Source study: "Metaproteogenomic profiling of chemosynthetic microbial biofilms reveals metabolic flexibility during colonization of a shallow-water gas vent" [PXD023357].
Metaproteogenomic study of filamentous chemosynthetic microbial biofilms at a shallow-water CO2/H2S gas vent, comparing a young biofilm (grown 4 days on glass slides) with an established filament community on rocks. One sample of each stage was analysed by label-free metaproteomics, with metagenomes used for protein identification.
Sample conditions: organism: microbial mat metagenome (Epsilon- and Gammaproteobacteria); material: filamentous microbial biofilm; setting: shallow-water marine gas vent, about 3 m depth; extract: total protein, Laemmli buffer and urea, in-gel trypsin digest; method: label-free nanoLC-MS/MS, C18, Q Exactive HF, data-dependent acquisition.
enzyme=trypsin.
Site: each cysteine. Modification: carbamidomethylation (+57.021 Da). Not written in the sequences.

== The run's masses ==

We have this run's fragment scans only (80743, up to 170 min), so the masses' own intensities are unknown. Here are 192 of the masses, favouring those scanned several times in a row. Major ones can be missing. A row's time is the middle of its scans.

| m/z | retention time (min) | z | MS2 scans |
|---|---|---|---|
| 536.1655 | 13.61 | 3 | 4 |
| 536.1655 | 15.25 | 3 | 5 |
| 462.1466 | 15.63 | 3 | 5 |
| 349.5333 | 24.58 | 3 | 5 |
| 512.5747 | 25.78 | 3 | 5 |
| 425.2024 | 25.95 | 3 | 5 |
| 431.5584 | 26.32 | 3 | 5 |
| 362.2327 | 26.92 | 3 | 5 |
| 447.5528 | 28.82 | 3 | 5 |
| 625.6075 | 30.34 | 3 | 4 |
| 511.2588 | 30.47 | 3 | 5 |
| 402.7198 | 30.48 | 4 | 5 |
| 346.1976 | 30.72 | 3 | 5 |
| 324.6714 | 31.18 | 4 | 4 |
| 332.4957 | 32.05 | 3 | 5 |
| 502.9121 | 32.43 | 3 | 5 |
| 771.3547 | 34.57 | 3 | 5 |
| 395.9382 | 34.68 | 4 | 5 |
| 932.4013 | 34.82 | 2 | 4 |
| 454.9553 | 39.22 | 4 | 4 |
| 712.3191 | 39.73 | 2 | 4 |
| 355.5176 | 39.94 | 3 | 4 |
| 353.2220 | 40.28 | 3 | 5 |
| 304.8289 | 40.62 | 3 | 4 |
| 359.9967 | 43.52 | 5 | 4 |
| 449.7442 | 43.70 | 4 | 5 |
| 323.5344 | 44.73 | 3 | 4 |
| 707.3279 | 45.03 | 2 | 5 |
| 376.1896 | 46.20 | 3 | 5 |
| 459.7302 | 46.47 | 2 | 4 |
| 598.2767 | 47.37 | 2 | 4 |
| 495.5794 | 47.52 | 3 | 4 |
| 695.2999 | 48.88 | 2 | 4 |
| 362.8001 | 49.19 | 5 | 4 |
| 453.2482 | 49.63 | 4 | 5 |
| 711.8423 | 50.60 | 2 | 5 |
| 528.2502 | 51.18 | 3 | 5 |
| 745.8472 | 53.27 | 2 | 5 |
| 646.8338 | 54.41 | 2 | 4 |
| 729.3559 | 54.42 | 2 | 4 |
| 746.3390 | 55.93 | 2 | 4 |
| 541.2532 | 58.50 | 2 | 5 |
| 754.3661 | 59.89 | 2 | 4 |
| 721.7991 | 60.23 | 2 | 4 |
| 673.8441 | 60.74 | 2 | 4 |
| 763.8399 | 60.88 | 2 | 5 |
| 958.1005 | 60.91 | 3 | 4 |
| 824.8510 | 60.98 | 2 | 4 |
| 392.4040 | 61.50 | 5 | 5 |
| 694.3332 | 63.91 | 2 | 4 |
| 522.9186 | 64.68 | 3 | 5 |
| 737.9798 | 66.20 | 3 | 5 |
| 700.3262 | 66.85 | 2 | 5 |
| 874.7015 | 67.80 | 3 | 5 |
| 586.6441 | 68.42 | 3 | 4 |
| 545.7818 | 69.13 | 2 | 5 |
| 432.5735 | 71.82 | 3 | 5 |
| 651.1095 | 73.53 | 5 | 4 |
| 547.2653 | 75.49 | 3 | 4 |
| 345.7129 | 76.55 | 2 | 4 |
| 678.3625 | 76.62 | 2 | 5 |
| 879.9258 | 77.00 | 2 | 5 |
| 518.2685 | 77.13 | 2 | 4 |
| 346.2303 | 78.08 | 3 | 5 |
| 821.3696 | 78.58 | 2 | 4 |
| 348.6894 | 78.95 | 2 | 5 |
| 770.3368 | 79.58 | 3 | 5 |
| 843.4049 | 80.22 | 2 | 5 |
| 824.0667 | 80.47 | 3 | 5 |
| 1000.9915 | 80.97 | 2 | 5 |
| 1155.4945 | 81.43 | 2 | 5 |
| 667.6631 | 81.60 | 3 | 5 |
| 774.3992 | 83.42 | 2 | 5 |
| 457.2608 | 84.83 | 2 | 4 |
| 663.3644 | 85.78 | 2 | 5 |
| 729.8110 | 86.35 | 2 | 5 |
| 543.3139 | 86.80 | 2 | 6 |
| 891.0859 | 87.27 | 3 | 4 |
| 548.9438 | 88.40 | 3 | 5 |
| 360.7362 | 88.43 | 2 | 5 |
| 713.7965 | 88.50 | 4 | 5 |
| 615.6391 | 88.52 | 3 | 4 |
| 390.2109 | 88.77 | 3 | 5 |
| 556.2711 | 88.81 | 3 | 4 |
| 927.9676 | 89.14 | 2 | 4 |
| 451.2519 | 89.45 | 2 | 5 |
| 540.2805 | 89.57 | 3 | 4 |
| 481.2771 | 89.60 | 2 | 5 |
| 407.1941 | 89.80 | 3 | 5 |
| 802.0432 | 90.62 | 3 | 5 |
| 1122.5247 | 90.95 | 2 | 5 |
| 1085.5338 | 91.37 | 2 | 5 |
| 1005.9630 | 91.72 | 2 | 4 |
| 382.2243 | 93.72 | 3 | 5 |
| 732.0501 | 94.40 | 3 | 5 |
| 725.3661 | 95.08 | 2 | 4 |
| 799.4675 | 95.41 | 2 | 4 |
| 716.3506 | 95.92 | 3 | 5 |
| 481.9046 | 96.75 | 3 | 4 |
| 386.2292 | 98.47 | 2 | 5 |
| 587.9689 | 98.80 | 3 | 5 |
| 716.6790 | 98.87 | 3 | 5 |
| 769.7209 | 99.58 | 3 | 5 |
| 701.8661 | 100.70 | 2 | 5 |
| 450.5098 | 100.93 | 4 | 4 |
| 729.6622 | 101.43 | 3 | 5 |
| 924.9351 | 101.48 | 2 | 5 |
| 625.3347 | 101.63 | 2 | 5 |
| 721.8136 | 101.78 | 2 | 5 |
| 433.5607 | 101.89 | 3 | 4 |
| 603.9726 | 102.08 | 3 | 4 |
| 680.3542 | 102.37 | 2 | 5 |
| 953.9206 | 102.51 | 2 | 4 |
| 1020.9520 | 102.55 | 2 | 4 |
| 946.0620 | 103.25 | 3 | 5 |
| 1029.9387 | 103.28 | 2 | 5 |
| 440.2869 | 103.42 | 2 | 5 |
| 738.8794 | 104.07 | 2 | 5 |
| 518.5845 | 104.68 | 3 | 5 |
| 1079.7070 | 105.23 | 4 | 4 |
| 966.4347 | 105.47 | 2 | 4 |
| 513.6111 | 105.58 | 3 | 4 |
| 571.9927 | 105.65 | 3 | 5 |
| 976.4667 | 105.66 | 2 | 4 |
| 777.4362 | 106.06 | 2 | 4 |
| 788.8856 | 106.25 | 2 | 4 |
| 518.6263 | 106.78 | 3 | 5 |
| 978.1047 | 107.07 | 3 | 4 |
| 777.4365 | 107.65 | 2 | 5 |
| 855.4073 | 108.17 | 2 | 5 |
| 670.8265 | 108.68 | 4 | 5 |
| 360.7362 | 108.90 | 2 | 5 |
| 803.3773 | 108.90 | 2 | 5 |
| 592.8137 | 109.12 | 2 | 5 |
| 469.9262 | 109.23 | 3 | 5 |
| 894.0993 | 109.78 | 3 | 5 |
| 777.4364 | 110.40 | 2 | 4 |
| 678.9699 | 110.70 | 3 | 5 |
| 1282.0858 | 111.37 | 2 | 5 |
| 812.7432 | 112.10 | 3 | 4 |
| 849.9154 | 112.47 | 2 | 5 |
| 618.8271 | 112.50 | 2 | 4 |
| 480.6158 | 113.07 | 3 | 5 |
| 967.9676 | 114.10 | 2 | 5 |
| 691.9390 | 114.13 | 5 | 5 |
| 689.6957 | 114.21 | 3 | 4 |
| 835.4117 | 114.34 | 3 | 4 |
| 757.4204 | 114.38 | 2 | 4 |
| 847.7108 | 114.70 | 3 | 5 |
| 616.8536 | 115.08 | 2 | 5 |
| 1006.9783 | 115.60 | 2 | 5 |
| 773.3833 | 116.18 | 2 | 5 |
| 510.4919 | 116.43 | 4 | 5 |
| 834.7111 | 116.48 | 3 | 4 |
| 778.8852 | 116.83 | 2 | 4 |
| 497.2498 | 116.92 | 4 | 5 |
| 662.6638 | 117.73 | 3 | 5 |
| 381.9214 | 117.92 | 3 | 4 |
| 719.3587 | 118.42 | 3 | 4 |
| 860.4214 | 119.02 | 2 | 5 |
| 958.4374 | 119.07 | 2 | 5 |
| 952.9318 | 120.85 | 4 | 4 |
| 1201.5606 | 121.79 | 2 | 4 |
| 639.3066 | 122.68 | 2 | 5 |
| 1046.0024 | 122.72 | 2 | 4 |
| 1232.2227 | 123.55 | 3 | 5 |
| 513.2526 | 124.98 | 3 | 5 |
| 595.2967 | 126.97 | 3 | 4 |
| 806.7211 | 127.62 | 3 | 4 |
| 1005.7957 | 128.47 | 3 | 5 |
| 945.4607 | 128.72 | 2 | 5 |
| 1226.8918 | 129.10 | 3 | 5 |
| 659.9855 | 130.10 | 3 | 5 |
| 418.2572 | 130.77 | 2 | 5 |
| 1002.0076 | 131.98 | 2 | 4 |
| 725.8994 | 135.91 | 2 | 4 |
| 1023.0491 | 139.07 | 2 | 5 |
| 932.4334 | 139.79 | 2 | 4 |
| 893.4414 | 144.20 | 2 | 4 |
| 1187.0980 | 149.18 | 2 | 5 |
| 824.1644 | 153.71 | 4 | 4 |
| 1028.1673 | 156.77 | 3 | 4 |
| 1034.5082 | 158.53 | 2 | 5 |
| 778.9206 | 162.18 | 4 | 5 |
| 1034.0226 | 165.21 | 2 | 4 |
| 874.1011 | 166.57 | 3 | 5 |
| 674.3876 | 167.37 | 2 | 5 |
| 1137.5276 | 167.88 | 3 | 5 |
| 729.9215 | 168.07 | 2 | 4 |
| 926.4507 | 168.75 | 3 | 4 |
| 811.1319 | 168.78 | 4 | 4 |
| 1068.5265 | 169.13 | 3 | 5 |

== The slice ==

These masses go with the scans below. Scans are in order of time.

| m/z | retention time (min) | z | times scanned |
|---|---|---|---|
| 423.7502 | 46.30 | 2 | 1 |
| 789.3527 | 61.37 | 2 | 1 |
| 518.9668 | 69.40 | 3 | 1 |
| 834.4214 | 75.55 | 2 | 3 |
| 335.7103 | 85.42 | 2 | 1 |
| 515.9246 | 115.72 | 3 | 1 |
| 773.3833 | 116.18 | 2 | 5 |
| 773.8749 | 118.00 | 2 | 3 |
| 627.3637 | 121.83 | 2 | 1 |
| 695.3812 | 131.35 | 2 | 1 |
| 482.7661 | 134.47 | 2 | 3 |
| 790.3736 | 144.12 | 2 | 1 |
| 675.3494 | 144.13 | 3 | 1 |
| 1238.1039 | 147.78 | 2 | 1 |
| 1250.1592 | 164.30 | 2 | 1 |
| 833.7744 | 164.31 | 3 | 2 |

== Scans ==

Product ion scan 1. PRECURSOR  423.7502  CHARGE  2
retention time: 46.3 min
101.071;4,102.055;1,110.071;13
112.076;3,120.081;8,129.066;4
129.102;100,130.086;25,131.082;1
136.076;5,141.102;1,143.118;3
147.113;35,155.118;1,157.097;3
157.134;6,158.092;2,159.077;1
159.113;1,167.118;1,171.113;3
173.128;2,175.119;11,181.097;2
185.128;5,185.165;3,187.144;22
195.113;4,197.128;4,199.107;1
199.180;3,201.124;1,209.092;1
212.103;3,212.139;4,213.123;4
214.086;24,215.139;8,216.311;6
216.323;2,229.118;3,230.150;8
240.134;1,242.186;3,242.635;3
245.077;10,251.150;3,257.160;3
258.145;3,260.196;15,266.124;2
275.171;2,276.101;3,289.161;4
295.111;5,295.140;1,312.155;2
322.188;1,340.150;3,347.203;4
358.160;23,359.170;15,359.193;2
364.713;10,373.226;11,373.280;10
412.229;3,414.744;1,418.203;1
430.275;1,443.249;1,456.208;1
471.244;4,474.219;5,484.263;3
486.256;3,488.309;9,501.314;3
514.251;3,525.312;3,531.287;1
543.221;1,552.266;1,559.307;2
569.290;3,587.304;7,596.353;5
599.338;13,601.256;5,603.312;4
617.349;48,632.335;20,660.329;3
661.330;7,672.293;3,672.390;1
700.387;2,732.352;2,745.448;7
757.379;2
Suggested sequence: TKEDILK
Reliability: 35%
Not ruled out: TKEDIIK (prob. 30%); TKEDLIK (prob. 30%)
Fragment ions (top candidate):
ion	m/z
imm. E	102.055
y1-18	129.102
y1-17	130.086
y1	147.113
b2-18	212.139
b2-17	213.123
b2	230.150
y2-18	242.186
y2	260.196
int(EDI-18)	340.150
int(EDI)	358.160
b3	359.193
y6-17^2+	364.713
y6^2+	373.226
y3	373.280
parent-18^2+	414.744
b4-18	456.208
int(EDIL)	471.244
b4	474.219
int(KEDI)	486.256
y4	488.309
a5	559.307
b5-18	569.290
b5	587.304
y5-18	599.338
y5	617.349
a6	672.390
b6	700.387
y6	745.448

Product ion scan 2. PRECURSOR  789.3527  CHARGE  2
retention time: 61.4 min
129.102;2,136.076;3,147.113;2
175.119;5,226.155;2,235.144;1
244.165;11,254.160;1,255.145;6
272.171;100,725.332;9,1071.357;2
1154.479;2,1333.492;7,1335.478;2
Suggested sequence: no reliable match

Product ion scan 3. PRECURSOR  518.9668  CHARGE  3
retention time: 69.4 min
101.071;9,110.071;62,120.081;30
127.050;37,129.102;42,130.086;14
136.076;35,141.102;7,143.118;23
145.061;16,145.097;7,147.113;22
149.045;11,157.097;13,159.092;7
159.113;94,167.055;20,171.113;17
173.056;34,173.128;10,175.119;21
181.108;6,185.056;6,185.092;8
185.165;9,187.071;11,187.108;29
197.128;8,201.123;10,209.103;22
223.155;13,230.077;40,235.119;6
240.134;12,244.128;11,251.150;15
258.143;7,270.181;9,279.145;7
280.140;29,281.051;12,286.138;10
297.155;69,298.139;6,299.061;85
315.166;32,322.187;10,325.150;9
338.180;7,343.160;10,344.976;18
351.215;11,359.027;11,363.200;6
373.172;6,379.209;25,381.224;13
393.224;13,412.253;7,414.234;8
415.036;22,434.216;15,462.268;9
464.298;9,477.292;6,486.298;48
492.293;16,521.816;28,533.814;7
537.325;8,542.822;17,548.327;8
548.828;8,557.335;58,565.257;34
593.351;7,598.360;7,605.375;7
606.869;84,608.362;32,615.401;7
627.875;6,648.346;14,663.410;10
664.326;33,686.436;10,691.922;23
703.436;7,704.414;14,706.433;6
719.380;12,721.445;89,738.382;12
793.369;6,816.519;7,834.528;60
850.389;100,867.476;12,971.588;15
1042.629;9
Suggested sequence: GDGLVAAHIIARPHK
Reliability: 99%
Fragment ions:
ion	m/z
imm. H	110.071
y1-18	129.102
y1-17	130.086
a2	145.061
y1	147.113
b2	173.056
b3	230.077
int(GLV)	270.181
int(AAH)	280.140
int(DGL)	286.138
a4	315.166
int(AHI)	322.187
b4-18	325.150
b4	343.160
int(VAAH)	379.209
y3	381.224
int(AAHI)	393.224
y8^2+	486.298
y9^2+	521.816
y4	537.325
y10^2+	557.335
y11-17^2+	598.360
y11^2+	606.869
y5	608.362
y12^2+	663.410
y13^2+	691.922
y6-17	704.414
y6	721.445
y7	834.528
y8	971.588
y9	1042.629

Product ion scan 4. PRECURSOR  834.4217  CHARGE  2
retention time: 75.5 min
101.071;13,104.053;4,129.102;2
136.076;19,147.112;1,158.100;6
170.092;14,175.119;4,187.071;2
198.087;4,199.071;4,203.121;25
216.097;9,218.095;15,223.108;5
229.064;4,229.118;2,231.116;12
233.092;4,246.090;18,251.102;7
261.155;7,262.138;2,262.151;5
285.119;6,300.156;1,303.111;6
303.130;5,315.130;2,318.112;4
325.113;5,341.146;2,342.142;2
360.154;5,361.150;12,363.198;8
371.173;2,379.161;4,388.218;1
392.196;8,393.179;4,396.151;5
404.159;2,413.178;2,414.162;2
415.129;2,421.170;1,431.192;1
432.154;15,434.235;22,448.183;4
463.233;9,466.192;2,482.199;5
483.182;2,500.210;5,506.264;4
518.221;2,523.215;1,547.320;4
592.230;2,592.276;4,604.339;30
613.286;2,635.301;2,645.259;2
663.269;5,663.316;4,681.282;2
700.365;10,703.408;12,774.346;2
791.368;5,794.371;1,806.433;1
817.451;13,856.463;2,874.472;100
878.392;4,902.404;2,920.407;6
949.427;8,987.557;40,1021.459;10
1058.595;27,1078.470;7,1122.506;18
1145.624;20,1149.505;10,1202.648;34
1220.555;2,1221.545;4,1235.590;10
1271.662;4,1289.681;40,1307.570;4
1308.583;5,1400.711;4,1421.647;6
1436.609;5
Suggested sequence: YSQSGSAIGNVGIATSR
Reliability: 99%
Fragment ions:
ion	m/z
imm. Q	101.071
imm. Y	136.076
y1	175.119
int(SQ-18)	198.087
int(SQ)	216.097
a2	223.108
b2-18	233.092
b2	251.102
y2	262.151
int(SQS-18)	285.119
int(SQS)	303.130
b3-18	361.150
y3	363.198
b3	379.161
y4	434.235
b4-18	448.183
b4	466.192
b5	523.215
y5	547.320
b6-18	592.230
y6	604.339
b7-18	663.269
b7	681.282
y15-18^2+	700.365
y7	703.408
b8	794.371
y8	817.451
y9-18	856.463
y9	874.472
y10	987.557
y11	1058.595
y12	1145.624
y13	1202.648
y14-18	1271.662
y14	1289.681
y15-17	1400.711

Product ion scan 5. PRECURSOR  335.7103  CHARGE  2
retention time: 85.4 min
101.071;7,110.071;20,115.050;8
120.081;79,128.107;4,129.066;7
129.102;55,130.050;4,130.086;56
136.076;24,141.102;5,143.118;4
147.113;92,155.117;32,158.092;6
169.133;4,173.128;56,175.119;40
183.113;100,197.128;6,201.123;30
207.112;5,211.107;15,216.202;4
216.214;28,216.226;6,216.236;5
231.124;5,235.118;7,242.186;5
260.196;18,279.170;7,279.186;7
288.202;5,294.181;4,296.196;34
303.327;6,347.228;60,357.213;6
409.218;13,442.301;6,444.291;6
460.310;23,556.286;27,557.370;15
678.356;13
Suggested sequence: not identified

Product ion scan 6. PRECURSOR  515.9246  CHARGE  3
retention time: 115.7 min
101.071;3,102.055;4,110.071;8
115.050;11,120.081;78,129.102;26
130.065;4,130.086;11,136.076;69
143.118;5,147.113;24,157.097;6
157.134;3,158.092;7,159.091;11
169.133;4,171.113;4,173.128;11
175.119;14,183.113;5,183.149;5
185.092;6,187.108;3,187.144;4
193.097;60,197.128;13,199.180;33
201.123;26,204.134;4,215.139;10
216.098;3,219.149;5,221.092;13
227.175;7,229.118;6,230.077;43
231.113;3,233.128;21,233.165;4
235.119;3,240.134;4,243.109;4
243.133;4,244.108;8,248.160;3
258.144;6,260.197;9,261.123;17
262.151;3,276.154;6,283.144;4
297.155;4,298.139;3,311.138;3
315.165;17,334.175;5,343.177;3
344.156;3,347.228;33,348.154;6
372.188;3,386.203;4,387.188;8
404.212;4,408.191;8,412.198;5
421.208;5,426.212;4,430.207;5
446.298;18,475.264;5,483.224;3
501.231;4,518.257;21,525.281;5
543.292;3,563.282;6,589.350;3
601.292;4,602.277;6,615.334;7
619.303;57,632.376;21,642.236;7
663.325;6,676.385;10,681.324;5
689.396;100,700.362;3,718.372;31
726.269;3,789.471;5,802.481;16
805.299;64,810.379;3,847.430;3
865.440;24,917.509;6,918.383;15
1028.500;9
Suggested sequence: GYLSPYFVTNQEK
Reliability: 99%
Fragment ions:
ion	m/z
imm. Q	101.071
imm. E	102.055
imm. F	120.081
y1-18	129.102
y1-17	130.086
imm. Y	136.076
y1	147.113
a2	193.097
b2	221.092
y2-18	258.144
y2	276.154
int(VTN-18)	297.155
int(VTN)	315.165
b3	334.175
int(TNQ)	344.156
int(SPY)	348.154
y3-18	386.203
y3-17	387.188
y3	404.212
int(PYF)	408.191
b4	421.208
y4-17	501.231
b5	518.257
y9^2+	563.282
y5-18	601.292
y5-17	602.277
y5	619.303
b6	681.324
y6-18	700.362
y6	718.372
b7-18	810.379
y7-18	847.430
y7	865.440
b9	1028.500

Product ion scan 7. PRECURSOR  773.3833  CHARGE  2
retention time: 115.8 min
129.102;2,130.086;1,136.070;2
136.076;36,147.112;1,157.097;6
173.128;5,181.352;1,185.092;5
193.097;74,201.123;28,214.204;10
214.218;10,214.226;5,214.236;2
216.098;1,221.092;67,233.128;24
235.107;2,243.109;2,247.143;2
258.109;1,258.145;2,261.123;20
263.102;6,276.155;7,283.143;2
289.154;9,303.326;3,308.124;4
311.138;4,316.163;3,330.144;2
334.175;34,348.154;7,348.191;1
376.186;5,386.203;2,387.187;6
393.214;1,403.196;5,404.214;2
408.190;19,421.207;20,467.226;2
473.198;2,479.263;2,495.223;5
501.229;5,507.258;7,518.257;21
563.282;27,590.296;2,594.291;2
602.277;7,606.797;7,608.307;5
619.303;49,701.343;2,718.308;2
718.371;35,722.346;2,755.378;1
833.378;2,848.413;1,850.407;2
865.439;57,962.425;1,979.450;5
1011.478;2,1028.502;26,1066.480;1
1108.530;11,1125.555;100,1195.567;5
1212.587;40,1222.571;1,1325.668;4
The same neutral mass as scan 6, at another charge and at about the same time. Recurring here: that scan's b9, y1, y2, y3, y5, y6, y7 and y9^2+.
Suggested sequence: GYLSPYFVTNQEK
Reliability: 99%
Fragment ions:
ion	m/z
y1-18	129.102
y1-17	130.086
imm. Y	136.076
y1	147.112
int(SP-28)	157.097
int(LS-28)	173.128
int(SP)	185.092
a2	193.097
int(LS)	201.123
int(TN)	216.098
b2	221.092
int(PY-28)	233.128
int(NQ)	243.109
int(FV)	247.143
int(QE)	258.109
y2-18	258.145
int(PY)	261.123
y2	276.155
int(YF-28)	283.143
int(YF)	311.138
b3-18	316.163
int(SPY-18)	330.144
b3	334.175
int(SPY)	348.154
int(FVT)	348.191
y3-18	386.203
y3-17	387.187
a4	393.214
b4-18	403.196
y3	404.214
int(PYF)	408.190
b4	421.207
int(TNQE)	473.198
int(SPYF)	495.223
y4-17	501.229
int(PYFV)	507.258
b5	518.257
y9^2+	563.282
y5-17	602.277
y10^2+	606.797
int(PYFVT)	608.307
y5	619.303
y6-17	701.343
y6	718.371
int(PYFVTN)	722.346
y7-17	848.413
y7	865.439
y8-17	1011.478
b9	1028.502
y9-17	1108.530
y9	1125.555
y10-17	1195.567
y10	1212.587
y11	1325.668

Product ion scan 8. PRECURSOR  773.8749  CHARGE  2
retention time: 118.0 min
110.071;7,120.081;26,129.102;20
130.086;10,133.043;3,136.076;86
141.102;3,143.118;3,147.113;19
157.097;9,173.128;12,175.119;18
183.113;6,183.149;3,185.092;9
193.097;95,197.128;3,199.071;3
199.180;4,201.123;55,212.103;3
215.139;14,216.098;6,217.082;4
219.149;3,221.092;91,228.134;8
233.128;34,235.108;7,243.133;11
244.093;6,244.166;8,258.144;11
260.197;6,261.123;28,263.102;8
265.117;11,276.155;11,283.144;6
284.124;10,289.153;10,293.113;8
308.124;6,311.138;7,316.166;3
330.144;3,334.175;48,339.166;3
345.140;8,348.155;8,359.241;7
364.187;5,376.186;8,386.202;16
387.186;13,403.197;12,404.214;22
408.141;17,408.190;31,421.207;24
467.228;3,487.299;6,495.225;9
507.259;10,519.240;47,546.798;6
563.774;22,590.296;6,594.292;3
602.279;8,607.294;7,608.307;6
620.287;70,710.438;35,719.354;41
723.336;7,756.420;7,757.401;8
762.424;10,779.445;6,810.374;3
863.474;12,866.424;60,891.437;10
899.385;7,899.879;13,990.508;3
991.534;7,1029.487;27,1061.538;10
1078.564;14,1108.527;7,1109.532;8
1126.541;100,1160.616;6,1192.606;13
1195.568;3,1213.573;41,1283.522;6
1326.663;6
Compared with scan 7, this peptide measures about 0.98 Da heavier. The peaks in common include that scan's b2, b3, b4, y1, y2 and y3. Moved by the same mass, divided by the ion's charge: scan 7's y5 to 620.287, y6 to 719.354, y7 to 866.424, y9 to 1126.541, y9^2+ to 563.774.
Suggested sequence: GYLSPYFVTN[+0.9840]QEK
Reliability: 99%
Fragment ions:
ion	m/z
imm. F	120.081
y1-18	129.102
y1-17	130.086
imm. Y	136.076
y1	147.113
int(SP-28)	157.097
int(LS-28)	173.128
int(LS-18)	183.113
int(SP)	185.092
a2	193.097
int(TN[+0.9840]-18)	199.071
int(LS)	201.123
int(N[+0.9840]Q-28)	216.098
int(TN[+0.9840])	217.082
b2	221.092
int(PY-28)	233.128
int(N[+0.9840]Q)	244.093
y2-18	258.144
int(PY)	261.123
y2	276.155
int(YF-28)	283.144
int(YF)	311.138
b3-18	316.166
int(SPY-18)	330.144
b3	334.175
int(TN[+0.9840]Q)	345.140
int(SPY)	348.155
int(YLS)	364.187
y3-18	386.202
y3-17	387.186
b4-18	403.197
y3	404.214
int(PYF)	408.190
b4	421.207
int(SPYF)	495.225
int(PYFV)	507.259
y4	519.240
y9^2+	563.774
y5-18	602.279
y10^2+	607.294
int(PYFVT)	608.307
y5	620.287
y6	719.354
int(PYFVTN[+0.9840])	723.336
b7-18	810.374
y7	866.424
y8	1029.487
y9-18	1108.527
y9-18 M+1	1109.532
y9	1126.541
y10-18	1195.568
y10	1213.573
y11	1326.663

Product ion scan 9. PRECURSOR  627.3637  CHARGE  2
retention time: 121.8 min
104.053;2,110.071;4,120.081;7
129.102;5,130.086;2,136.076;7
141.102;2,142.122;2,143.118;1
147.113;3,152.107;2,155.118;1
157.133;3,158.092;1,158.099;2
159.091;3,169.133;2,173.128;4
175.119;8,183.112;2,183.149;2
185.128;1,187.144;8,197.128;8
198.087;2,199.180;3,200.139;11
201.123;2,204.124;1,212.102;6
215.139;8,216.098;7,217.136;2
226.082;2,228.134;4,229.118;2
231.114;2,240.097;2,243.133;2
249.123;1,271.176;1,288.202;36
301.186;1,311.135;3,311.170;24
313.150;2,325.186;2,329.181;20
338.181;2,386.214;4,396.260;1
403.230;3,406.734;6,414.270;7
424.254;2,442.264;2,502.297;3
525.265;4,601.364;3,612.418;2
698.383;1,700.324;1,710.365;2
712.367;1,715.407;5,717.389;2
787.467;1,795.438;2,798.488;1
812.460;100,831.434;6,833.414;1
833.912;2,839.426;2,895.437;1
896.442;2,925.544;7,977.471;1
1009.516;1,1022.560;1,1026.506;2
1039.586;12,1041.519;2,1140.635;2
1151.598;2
Suggested sequence: LTNLPNVVDIR
Reliability: 99%
Fragment ions:
ion	m/z
y1-17	158.092
y1	175.119
a2	187.144
b2-18	197.128
int(TN-18)	198.087
int(NL-28)	200.139
int(DI-28)	201.123
int(PN)	212.102
b2	215.139
int(TN)	216.098
int(NL)	228.134
int(DI)	229.118
y2-17	271.176
y2	288.202
y5^2+	301.186
b3-18	311.170
int(NLP)	325.186
b3	329.181
y3	403.230
y7^2+	406.734
a4	414.270
b4-18	424.254
b4	442.264
y4	502.297
int(PNVVD)	525.265
y5	601.364
y6-17	698.383
y6	715.407
y7-17	795.438
y7	812.460
y8	925.544
y9-17	1022.560
y9	1039.586
y10	1140.635

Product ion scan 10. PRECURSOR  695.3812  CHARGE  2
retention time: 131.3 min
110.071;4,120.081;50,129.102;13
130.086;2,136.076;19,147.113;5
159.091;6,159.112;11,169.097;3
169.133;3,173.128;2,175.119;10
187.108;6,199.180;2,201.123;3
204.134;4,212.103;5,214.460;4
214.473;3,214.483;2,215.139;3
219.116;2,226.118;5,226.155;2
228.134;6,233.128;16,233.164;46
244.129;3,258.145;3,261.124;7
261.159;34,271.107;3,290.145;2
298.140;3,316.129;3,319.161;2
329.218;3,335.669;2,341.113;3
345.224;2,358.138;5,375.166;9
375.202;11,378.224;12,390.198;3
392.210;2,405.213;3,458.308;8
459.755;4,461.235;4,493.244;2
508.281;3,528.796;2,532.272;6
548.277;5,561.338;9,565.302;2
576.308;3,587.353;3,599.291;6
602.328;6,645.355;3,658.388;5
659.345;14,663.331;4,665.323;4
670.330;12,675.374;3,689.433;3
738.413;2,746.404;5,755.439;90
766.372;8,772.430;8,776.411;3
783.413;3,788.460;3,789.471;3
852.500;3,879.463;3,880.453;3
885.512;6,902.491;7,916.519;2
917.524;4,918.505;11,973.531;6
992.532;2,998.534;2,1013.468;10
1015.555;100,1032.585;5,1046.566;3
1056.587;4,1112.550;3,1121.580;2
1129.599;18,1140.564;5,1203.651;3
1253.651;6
Suggested sequence: FLNPYPAELGLR
Reliability: 99%
Fragment ions:
ion	m/z
imm. F	120.081
imm. Y	136.076
int(PA)	169.097
y1	175.119
int(NP)	212.103
int(LN)	228.134
int(PY-28)	233.128
a2	233.164
int(PY)	261.124
b2	261.159
int(PAE)	298.140
y3	345.224
int(NPY)	375.166
b3	375.202
y7^2+	378.224
y4	458.308
y8^2+	459.755
y9^2+	508.281
y10^2+	565.302
y5	587.353
y6	658.388
y7-17	738.413
y7	755.439
y8	918.505
y9-17	998.534
y9	1015.555
y10	1129.599

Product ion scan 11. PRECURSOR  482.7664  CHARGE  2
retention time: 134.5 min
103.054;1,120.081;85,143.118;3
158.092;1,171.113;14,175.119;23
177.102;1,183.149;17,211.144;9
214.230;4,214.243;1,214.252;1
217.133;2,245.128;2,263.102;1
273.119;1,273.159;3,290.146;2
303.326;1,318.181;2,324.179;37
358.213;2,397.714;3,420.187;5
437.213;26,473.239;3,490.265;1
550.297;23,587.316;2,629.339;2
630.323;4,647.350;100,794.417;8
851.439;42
Suggested sequence: IGFPIFDR
Reliability: 50%
Not ruled out: LGFPIFDR (prob. 50%)
Fragment ions (top candidate):
ion	m/z
imm. F	120.081
a2	143.118
y1-17	158.092
b2	171.113
y1	175.119
int(PI-28)	183.149
int(PI)	211.144
int(FP-28)	217.133
int(FP)	245.128
int(FD)	263.102
y2-17	273.119
y2	290.146
b3	318.181
y5^2+	324.179
int(FPI)	358.213
y6^2+	397.714
y3-17	420.187
y3	437.213
int(PIFD)	473.239
y4	550.297
y5-18	629.339
y5-17	630.323
y5	647.350
y6	794.417
y7	851.439

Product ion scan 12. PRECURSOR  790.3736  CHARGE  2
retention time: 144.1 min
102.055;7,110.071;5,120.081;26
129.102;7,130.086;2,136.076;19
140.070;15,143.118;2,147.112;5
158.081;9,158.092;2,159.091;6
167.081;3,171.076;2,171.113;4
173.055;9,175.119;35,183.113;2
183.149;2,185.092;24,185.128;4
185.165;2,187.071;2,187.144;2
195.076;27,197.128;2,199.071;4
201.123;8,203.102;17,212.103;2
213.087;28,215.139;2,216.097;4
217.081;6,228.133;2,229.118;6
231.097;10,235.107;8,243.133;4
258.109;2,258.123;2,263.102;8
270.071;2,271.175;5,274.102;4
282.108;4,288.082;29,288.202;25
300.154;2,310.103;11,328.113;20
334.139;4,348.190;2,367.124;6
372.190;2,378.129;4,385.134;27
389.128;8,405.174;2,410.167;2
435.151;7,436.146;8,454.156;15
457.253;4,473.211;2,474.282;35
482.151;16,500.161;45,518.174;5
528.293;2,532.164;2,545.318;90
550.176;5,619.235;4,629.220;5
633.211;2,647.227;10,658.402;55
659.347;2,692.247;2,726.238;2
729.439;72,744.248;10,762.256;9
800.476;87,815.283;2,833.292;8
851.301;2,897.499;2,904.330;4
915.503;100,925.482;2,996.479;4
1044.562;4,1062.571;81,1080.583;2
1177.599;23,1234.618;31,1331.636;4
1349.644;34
Suggested sequence: ETDGDFDAAIAWLR
Reliability: 99%
Fragment ions:
ion	m/z
a1	102.055
imm. F	120.081
y1-17	158.092
imm. W	159.091
int(DG)	173.055
y1	175.119
int(AI)	185.128
int(DA)	187.071
int(TD-18)	199.071
a2	203.102
b2-18	213.087
int(TD)	217.081
b2	231.097
int(DF-28)	235.107
int(DAA)	258.109
int(AW)	258.123
int(DF)	263.102
y2-17	271.175
int(TDG)	274.102
int(DGD)	288.082
y2	288.202
b3-18	328.113
int(FDA)	334.139
int(DFD)	378.129
b4-18	385.134
int(TDGD)	389.128
int(FDAA)	405.174
int(DGDF)	435.151
y3-17	457.253
y3	474.282
b5-18	500.161
b5	518.174
y4-17	528.293
y4	545.318
b6-18	647.227
y5	658.402
y6	729.439
b7-18	762.256
y7	800.476
b8-18	833.292
b8	851.301
y8-18	897.499
b9-18	904.330
y8	915.503
y9-18	1044.562
y9	1062.571
y10	1177.599
y11	1234.618
y12-18	1331.636
y12	1349.644

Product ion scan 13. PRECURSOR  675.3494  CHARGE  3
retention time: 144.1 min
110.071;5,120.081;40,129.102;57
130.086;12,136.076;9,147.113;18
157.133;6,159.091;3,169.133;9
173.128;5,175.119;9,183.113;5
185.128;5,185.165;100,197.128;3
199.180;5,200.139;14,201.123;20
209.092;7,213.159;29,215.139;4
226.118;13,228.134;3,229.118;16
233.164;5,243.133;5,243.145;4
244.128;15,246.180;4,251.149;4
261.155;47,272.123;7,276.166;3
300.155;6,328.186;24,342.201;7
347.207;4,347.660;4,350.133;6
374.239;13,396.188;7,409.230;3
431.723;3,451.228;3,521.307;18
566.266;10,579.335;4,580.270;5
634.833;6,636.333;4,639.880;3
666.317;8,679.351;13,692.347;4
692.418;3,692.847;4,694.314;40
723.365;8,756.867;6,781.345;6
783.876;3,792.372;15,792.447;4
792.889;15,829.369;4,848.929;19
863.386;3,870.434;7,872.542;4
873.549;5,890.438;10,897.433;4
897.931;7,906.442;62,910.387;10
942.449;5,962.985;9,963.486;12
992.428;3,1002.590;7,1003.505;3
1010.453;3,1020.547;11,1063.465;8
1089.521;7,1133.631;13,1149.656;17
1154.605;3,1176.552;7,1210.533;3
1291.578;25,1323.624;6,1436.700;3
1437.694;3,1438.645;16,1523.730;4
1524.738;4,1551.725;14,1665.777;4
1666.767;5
Suggested sequence: VIDLAEDRELFSDFINK
Reliability: 99%
Fragment ions:
ion	m/z
imm. F	120.081
y1-18	129.102
y1-17	130.086
y1	147.113
int(LA-28)	157.133
int(LA)	185.128
a2	185.165
int(IN-28)	200.139
int(ID-28)	201.123
b2	213.159
int(EL-28)	215.139
int(IN)	228.134
int(ID)	229.118
int(EL)	243.133
y2-18	243.145
y2-17	244.128
y2	261.155
int(DLA)	300.155
b3	328.186
int(IDL)	342.201
int(FSD)	350.133
y3	374.239
y4	521.307
y10^2+	634.833
y5	636.333
y11^2+	692.347
y11^2+ M+1	692.847
y6	723.365
y12^2+	756.867
y13-17^2+	783.876
y14^2+	848.929
y7	870.434
y15-18^2+	897.433
y15-17^2+	897.931
y15^2+	906.442
y16^2+	962.985
y16^2+ M+1	963.486
b10	1154.605

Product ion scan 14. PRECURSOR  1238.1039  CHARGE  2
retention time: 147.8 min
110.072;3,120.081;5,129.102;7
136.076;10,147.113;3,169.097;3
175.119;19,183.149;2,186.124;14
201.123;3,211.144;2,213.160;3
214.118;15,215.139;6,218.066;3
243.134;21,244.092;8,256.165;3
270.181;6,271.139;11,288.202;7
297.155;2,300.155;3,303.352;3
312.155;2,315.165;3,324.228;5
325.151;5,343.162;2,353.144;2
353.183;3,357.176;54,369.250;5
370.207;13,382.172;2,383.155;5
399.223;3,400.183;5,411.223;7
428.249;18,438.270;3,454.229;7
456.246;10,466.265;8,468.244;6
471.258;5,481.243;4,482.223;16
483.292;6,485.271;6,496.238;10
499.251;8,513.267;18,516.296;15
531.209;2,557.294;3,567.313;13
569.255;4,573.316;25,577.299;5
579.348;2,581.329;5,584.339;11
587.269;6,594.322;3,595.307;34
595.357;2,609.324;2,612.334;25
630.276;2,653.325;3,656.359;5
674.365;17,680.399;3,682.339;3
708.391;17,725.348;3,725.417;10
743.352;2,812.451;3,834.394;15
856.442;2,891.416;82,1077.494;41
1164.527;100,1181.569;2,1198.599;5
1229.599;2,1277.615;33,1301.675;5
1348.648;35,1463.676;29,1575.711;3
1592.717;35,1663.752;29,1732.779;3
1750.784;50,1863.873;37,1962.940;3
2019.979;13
Suggested sequence: LENVGVLSAEDALSWGCTGPMLR
Reliability: 99%
Fragment ions:
ion	m/z
y1	175.119
int(NV-28)	186.124
int(LS)	201.123
int(VL)	213.160
int(NV)	214.118
a2	215.139
b2	243.134
int(EN)	244.092
int(VGV)	256.165
int(GVL)	270.181
int(NVG)	271.139
y2	288.202
int(DAL)	300.155
int(ENV-18)	325.151
int(ENV)	343.162
b3	357.176
int(VGVL)	369.250
int(NVGV)	370.207
int(ENVG)	400.183
a4	428.249
b4	456.246
a5	485.271
b5-17	496.238
b5	513.267
y4	516.296
y5	573.316
a6	584.339
b6-18	594.322
b6-17	595.307
b6	612.334
y6-18	656.359
y6	674.365
b7-17	708.391
b7	725.417
b8	812.451
y7	834.394
y8	891.416
y9	1077.494
y10	1164.527
y22^2+	1181.569
b12	1198.599
parent-17^2+	1229.599
y11	1277.615
y12	1348.648
y13	1463.676
y14	1592.717
y15	1663.752
y16-18	1732.779
y16	1750.784
y17	1863.873
y18	1962.940

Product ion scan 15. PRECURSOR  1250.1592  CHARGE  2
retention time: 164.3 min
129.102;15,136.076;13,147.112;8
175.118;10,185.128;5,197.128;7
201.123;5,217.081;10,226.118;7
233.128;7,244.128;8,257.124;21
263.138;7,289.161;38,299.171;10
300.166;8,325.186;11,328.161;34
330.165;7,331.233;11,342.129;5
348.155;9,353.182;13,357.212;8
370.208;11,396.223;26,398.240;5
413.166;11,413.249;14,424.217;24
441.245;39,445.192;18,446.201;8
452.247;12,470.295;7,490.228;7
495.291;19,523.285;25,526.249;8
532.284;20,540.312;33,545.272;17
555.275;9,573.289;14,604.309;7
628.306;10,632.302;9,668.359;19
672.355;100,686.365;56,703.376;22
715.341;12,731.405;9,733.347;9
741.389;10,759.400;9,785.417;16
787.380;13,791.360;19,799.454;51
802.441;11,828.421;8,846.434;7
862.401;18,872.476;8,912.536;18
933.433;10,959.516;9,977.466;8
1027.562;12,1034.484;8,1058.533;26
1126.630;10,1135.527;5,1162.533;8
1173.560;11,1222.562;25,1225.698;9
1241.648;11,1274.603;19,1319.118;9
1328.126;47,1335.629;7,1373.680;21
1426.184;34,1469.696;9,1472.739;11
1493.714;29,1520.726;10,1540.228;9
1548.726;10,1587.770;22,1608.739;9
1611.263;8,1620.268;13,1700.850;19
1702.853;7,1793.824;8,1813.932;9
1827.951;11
Suggested sequence: TDLDKLILN[+0.9840]VVTDGTLDPEDAIK
Reliability: 99%
Fragment ions:
ion	m/z
y1-18	129.102
y1	147.112
b2	217.081
b3	330.165
y3	331.233
int(DPE)	342.129
int(LDK)	357.212
int(PEDA)	413.166
b4	445.192
int(LDKL)	470.295
int(PEDAI)	526.249
b5-18	555.275
b5	573.289
b6-18	668.359
y6	672.355
b6	686.365
b14-17^2+	741.389
y7	787.380
b7	799.454
b8	912.536
b9	1027.562
y10	1058.533
b10	1126.630
y11	1173.560
b11	1225.698
parent-17^2+	1241.648
y12	1274.603
y13	1373.680
y14	1472.739
y15	1587.770
y16	1700.850
y17	1813.932
b17	1827.951

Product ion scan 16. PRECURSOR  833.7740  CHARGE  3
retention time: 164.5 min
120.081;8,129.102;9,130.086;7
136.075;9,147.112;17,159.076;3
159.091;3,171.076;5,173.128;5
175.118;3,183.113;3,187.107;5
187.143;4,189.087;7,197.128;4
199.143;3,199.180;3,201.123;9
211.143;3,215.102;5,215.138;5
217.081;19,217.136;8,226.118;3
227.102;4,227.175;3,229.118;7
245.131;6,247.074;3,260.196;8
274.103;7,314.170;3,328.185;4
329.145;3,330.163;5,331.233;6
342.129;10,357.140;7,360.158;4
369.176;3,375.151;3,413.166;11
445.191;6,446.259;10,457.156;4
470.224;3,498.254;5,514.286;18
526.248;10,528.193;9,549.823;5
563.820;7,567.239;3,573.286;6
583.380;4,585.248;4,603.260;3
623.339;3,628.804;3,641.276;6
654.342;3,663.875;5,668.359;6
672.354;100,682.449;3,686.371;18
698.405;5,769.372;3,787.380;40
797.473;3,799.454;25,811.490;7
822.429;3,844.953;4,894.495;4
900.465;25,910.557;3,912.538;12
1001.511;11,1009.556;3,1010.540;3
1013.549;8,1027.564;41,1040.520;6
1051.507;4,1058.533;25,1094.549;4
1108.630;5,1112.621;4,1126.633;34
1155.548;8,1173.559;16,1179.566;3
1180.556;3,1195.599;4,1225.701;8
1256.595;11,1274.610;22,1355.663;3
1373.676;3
The same neutral mass as scan 15, in a different charge state and at about the same time. Shared peaks include scan 15's y1, y3, y6, y7, y10, y11, y12 and y13.
Suggested sequence: TDLDKLILN[+0.9840]VVTDGTLDPEDAIK
Reliability: 99%
Fragment ions:
ion	m/z
y1-18	129.102
y1-17	130.086
y1	147.112
int(GT)	159.076
int(VT-28)	173.128
int(VT-18)	183.113
int(N[+0.9840]V-28)	187.107
int(TL-28)	187.143
a2	189.087
int(TL-18)	197.128
int(VV)	199.143
int(LI-28)	199.180
int(VT)	201.123
int(N[+0.9840]V)	215.102
int(TL)	215.138
b2	217.081
int(PE)	227.102
int(LI)	227.175
int(DL)	229.118
y2	260.196
int(TDG)	274.103
int(N[+0.9840]VV)	314.170
int(LN[+0.9840]V)	328.185
b3	330.163
y3	331.233
int(DPE)	342.129
int(TDGT)	375.151
int(PEDA)	413.166
b4	445.191
y4	446.259
int(DPED)	457.156
b9^2+	514.286
int(PEDAI)	526.248
b10^2+	563.820
b5	573.286
y12-18^2+	628.804
y6-18	654.342
b12^2+	663.875
b6-18	668.359
y6	672.354
b6	686.371
y7-18	769.372
y7	787.380
b7	799.454
y8	900.465
b8	912.538
y9	1001.511
b9-18	1009.556
b9-17	1010.540
b9	1027.564
y10-18	1040.520
y10	1058.533
b10-18	1108.630
b10	1126.633
y11-18	1155.548
y11	1173.559
b11	1225.701
y12-18	1256.595
y12	1274.610
y13-18	1355.663
y13	1373.676

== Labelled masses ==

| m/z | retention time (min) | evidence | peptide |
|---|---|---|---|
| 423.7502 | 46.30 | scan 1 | TKEDILK (I or L uncertain) |
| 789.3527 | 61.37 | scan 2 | no label |
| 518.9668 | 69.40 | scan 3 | GDGLVAAHIIARPHK |
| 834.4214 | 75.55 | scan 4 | YSQSGSAIGNVGIATSR |
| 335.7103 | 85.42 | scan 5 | no label |
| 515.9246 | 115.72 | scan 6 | GYLSPYFVTNQEK |
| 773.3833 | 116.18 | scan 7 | GYLSPYFVTNQEK |
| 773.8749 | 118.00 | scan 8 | GYLSPYFVTN[+0.9840]QEK |
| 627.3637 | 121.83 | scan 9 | LTNLPNVVDIR |
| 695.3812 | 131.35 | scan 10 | FLNPYPAELGLR |
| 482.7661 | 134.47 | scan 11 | IGFPIFDR (I or L uncertain) |
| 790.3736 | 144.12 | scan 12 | ETDGDFDAAIAWLR |
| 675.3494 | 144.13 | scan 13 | VIDLAEDRELFSDFINK |
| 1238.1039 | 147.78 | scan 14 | LENVGVLSAEDALSWGCTGPMLR |
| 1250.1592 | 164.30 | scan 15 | TDLDKLILN[+0.9840]VVTDGTLDPEDAIK |
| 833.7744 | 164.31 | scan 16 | TDLDKLILN[+0.9840]VVTDGTLDPEDAIK |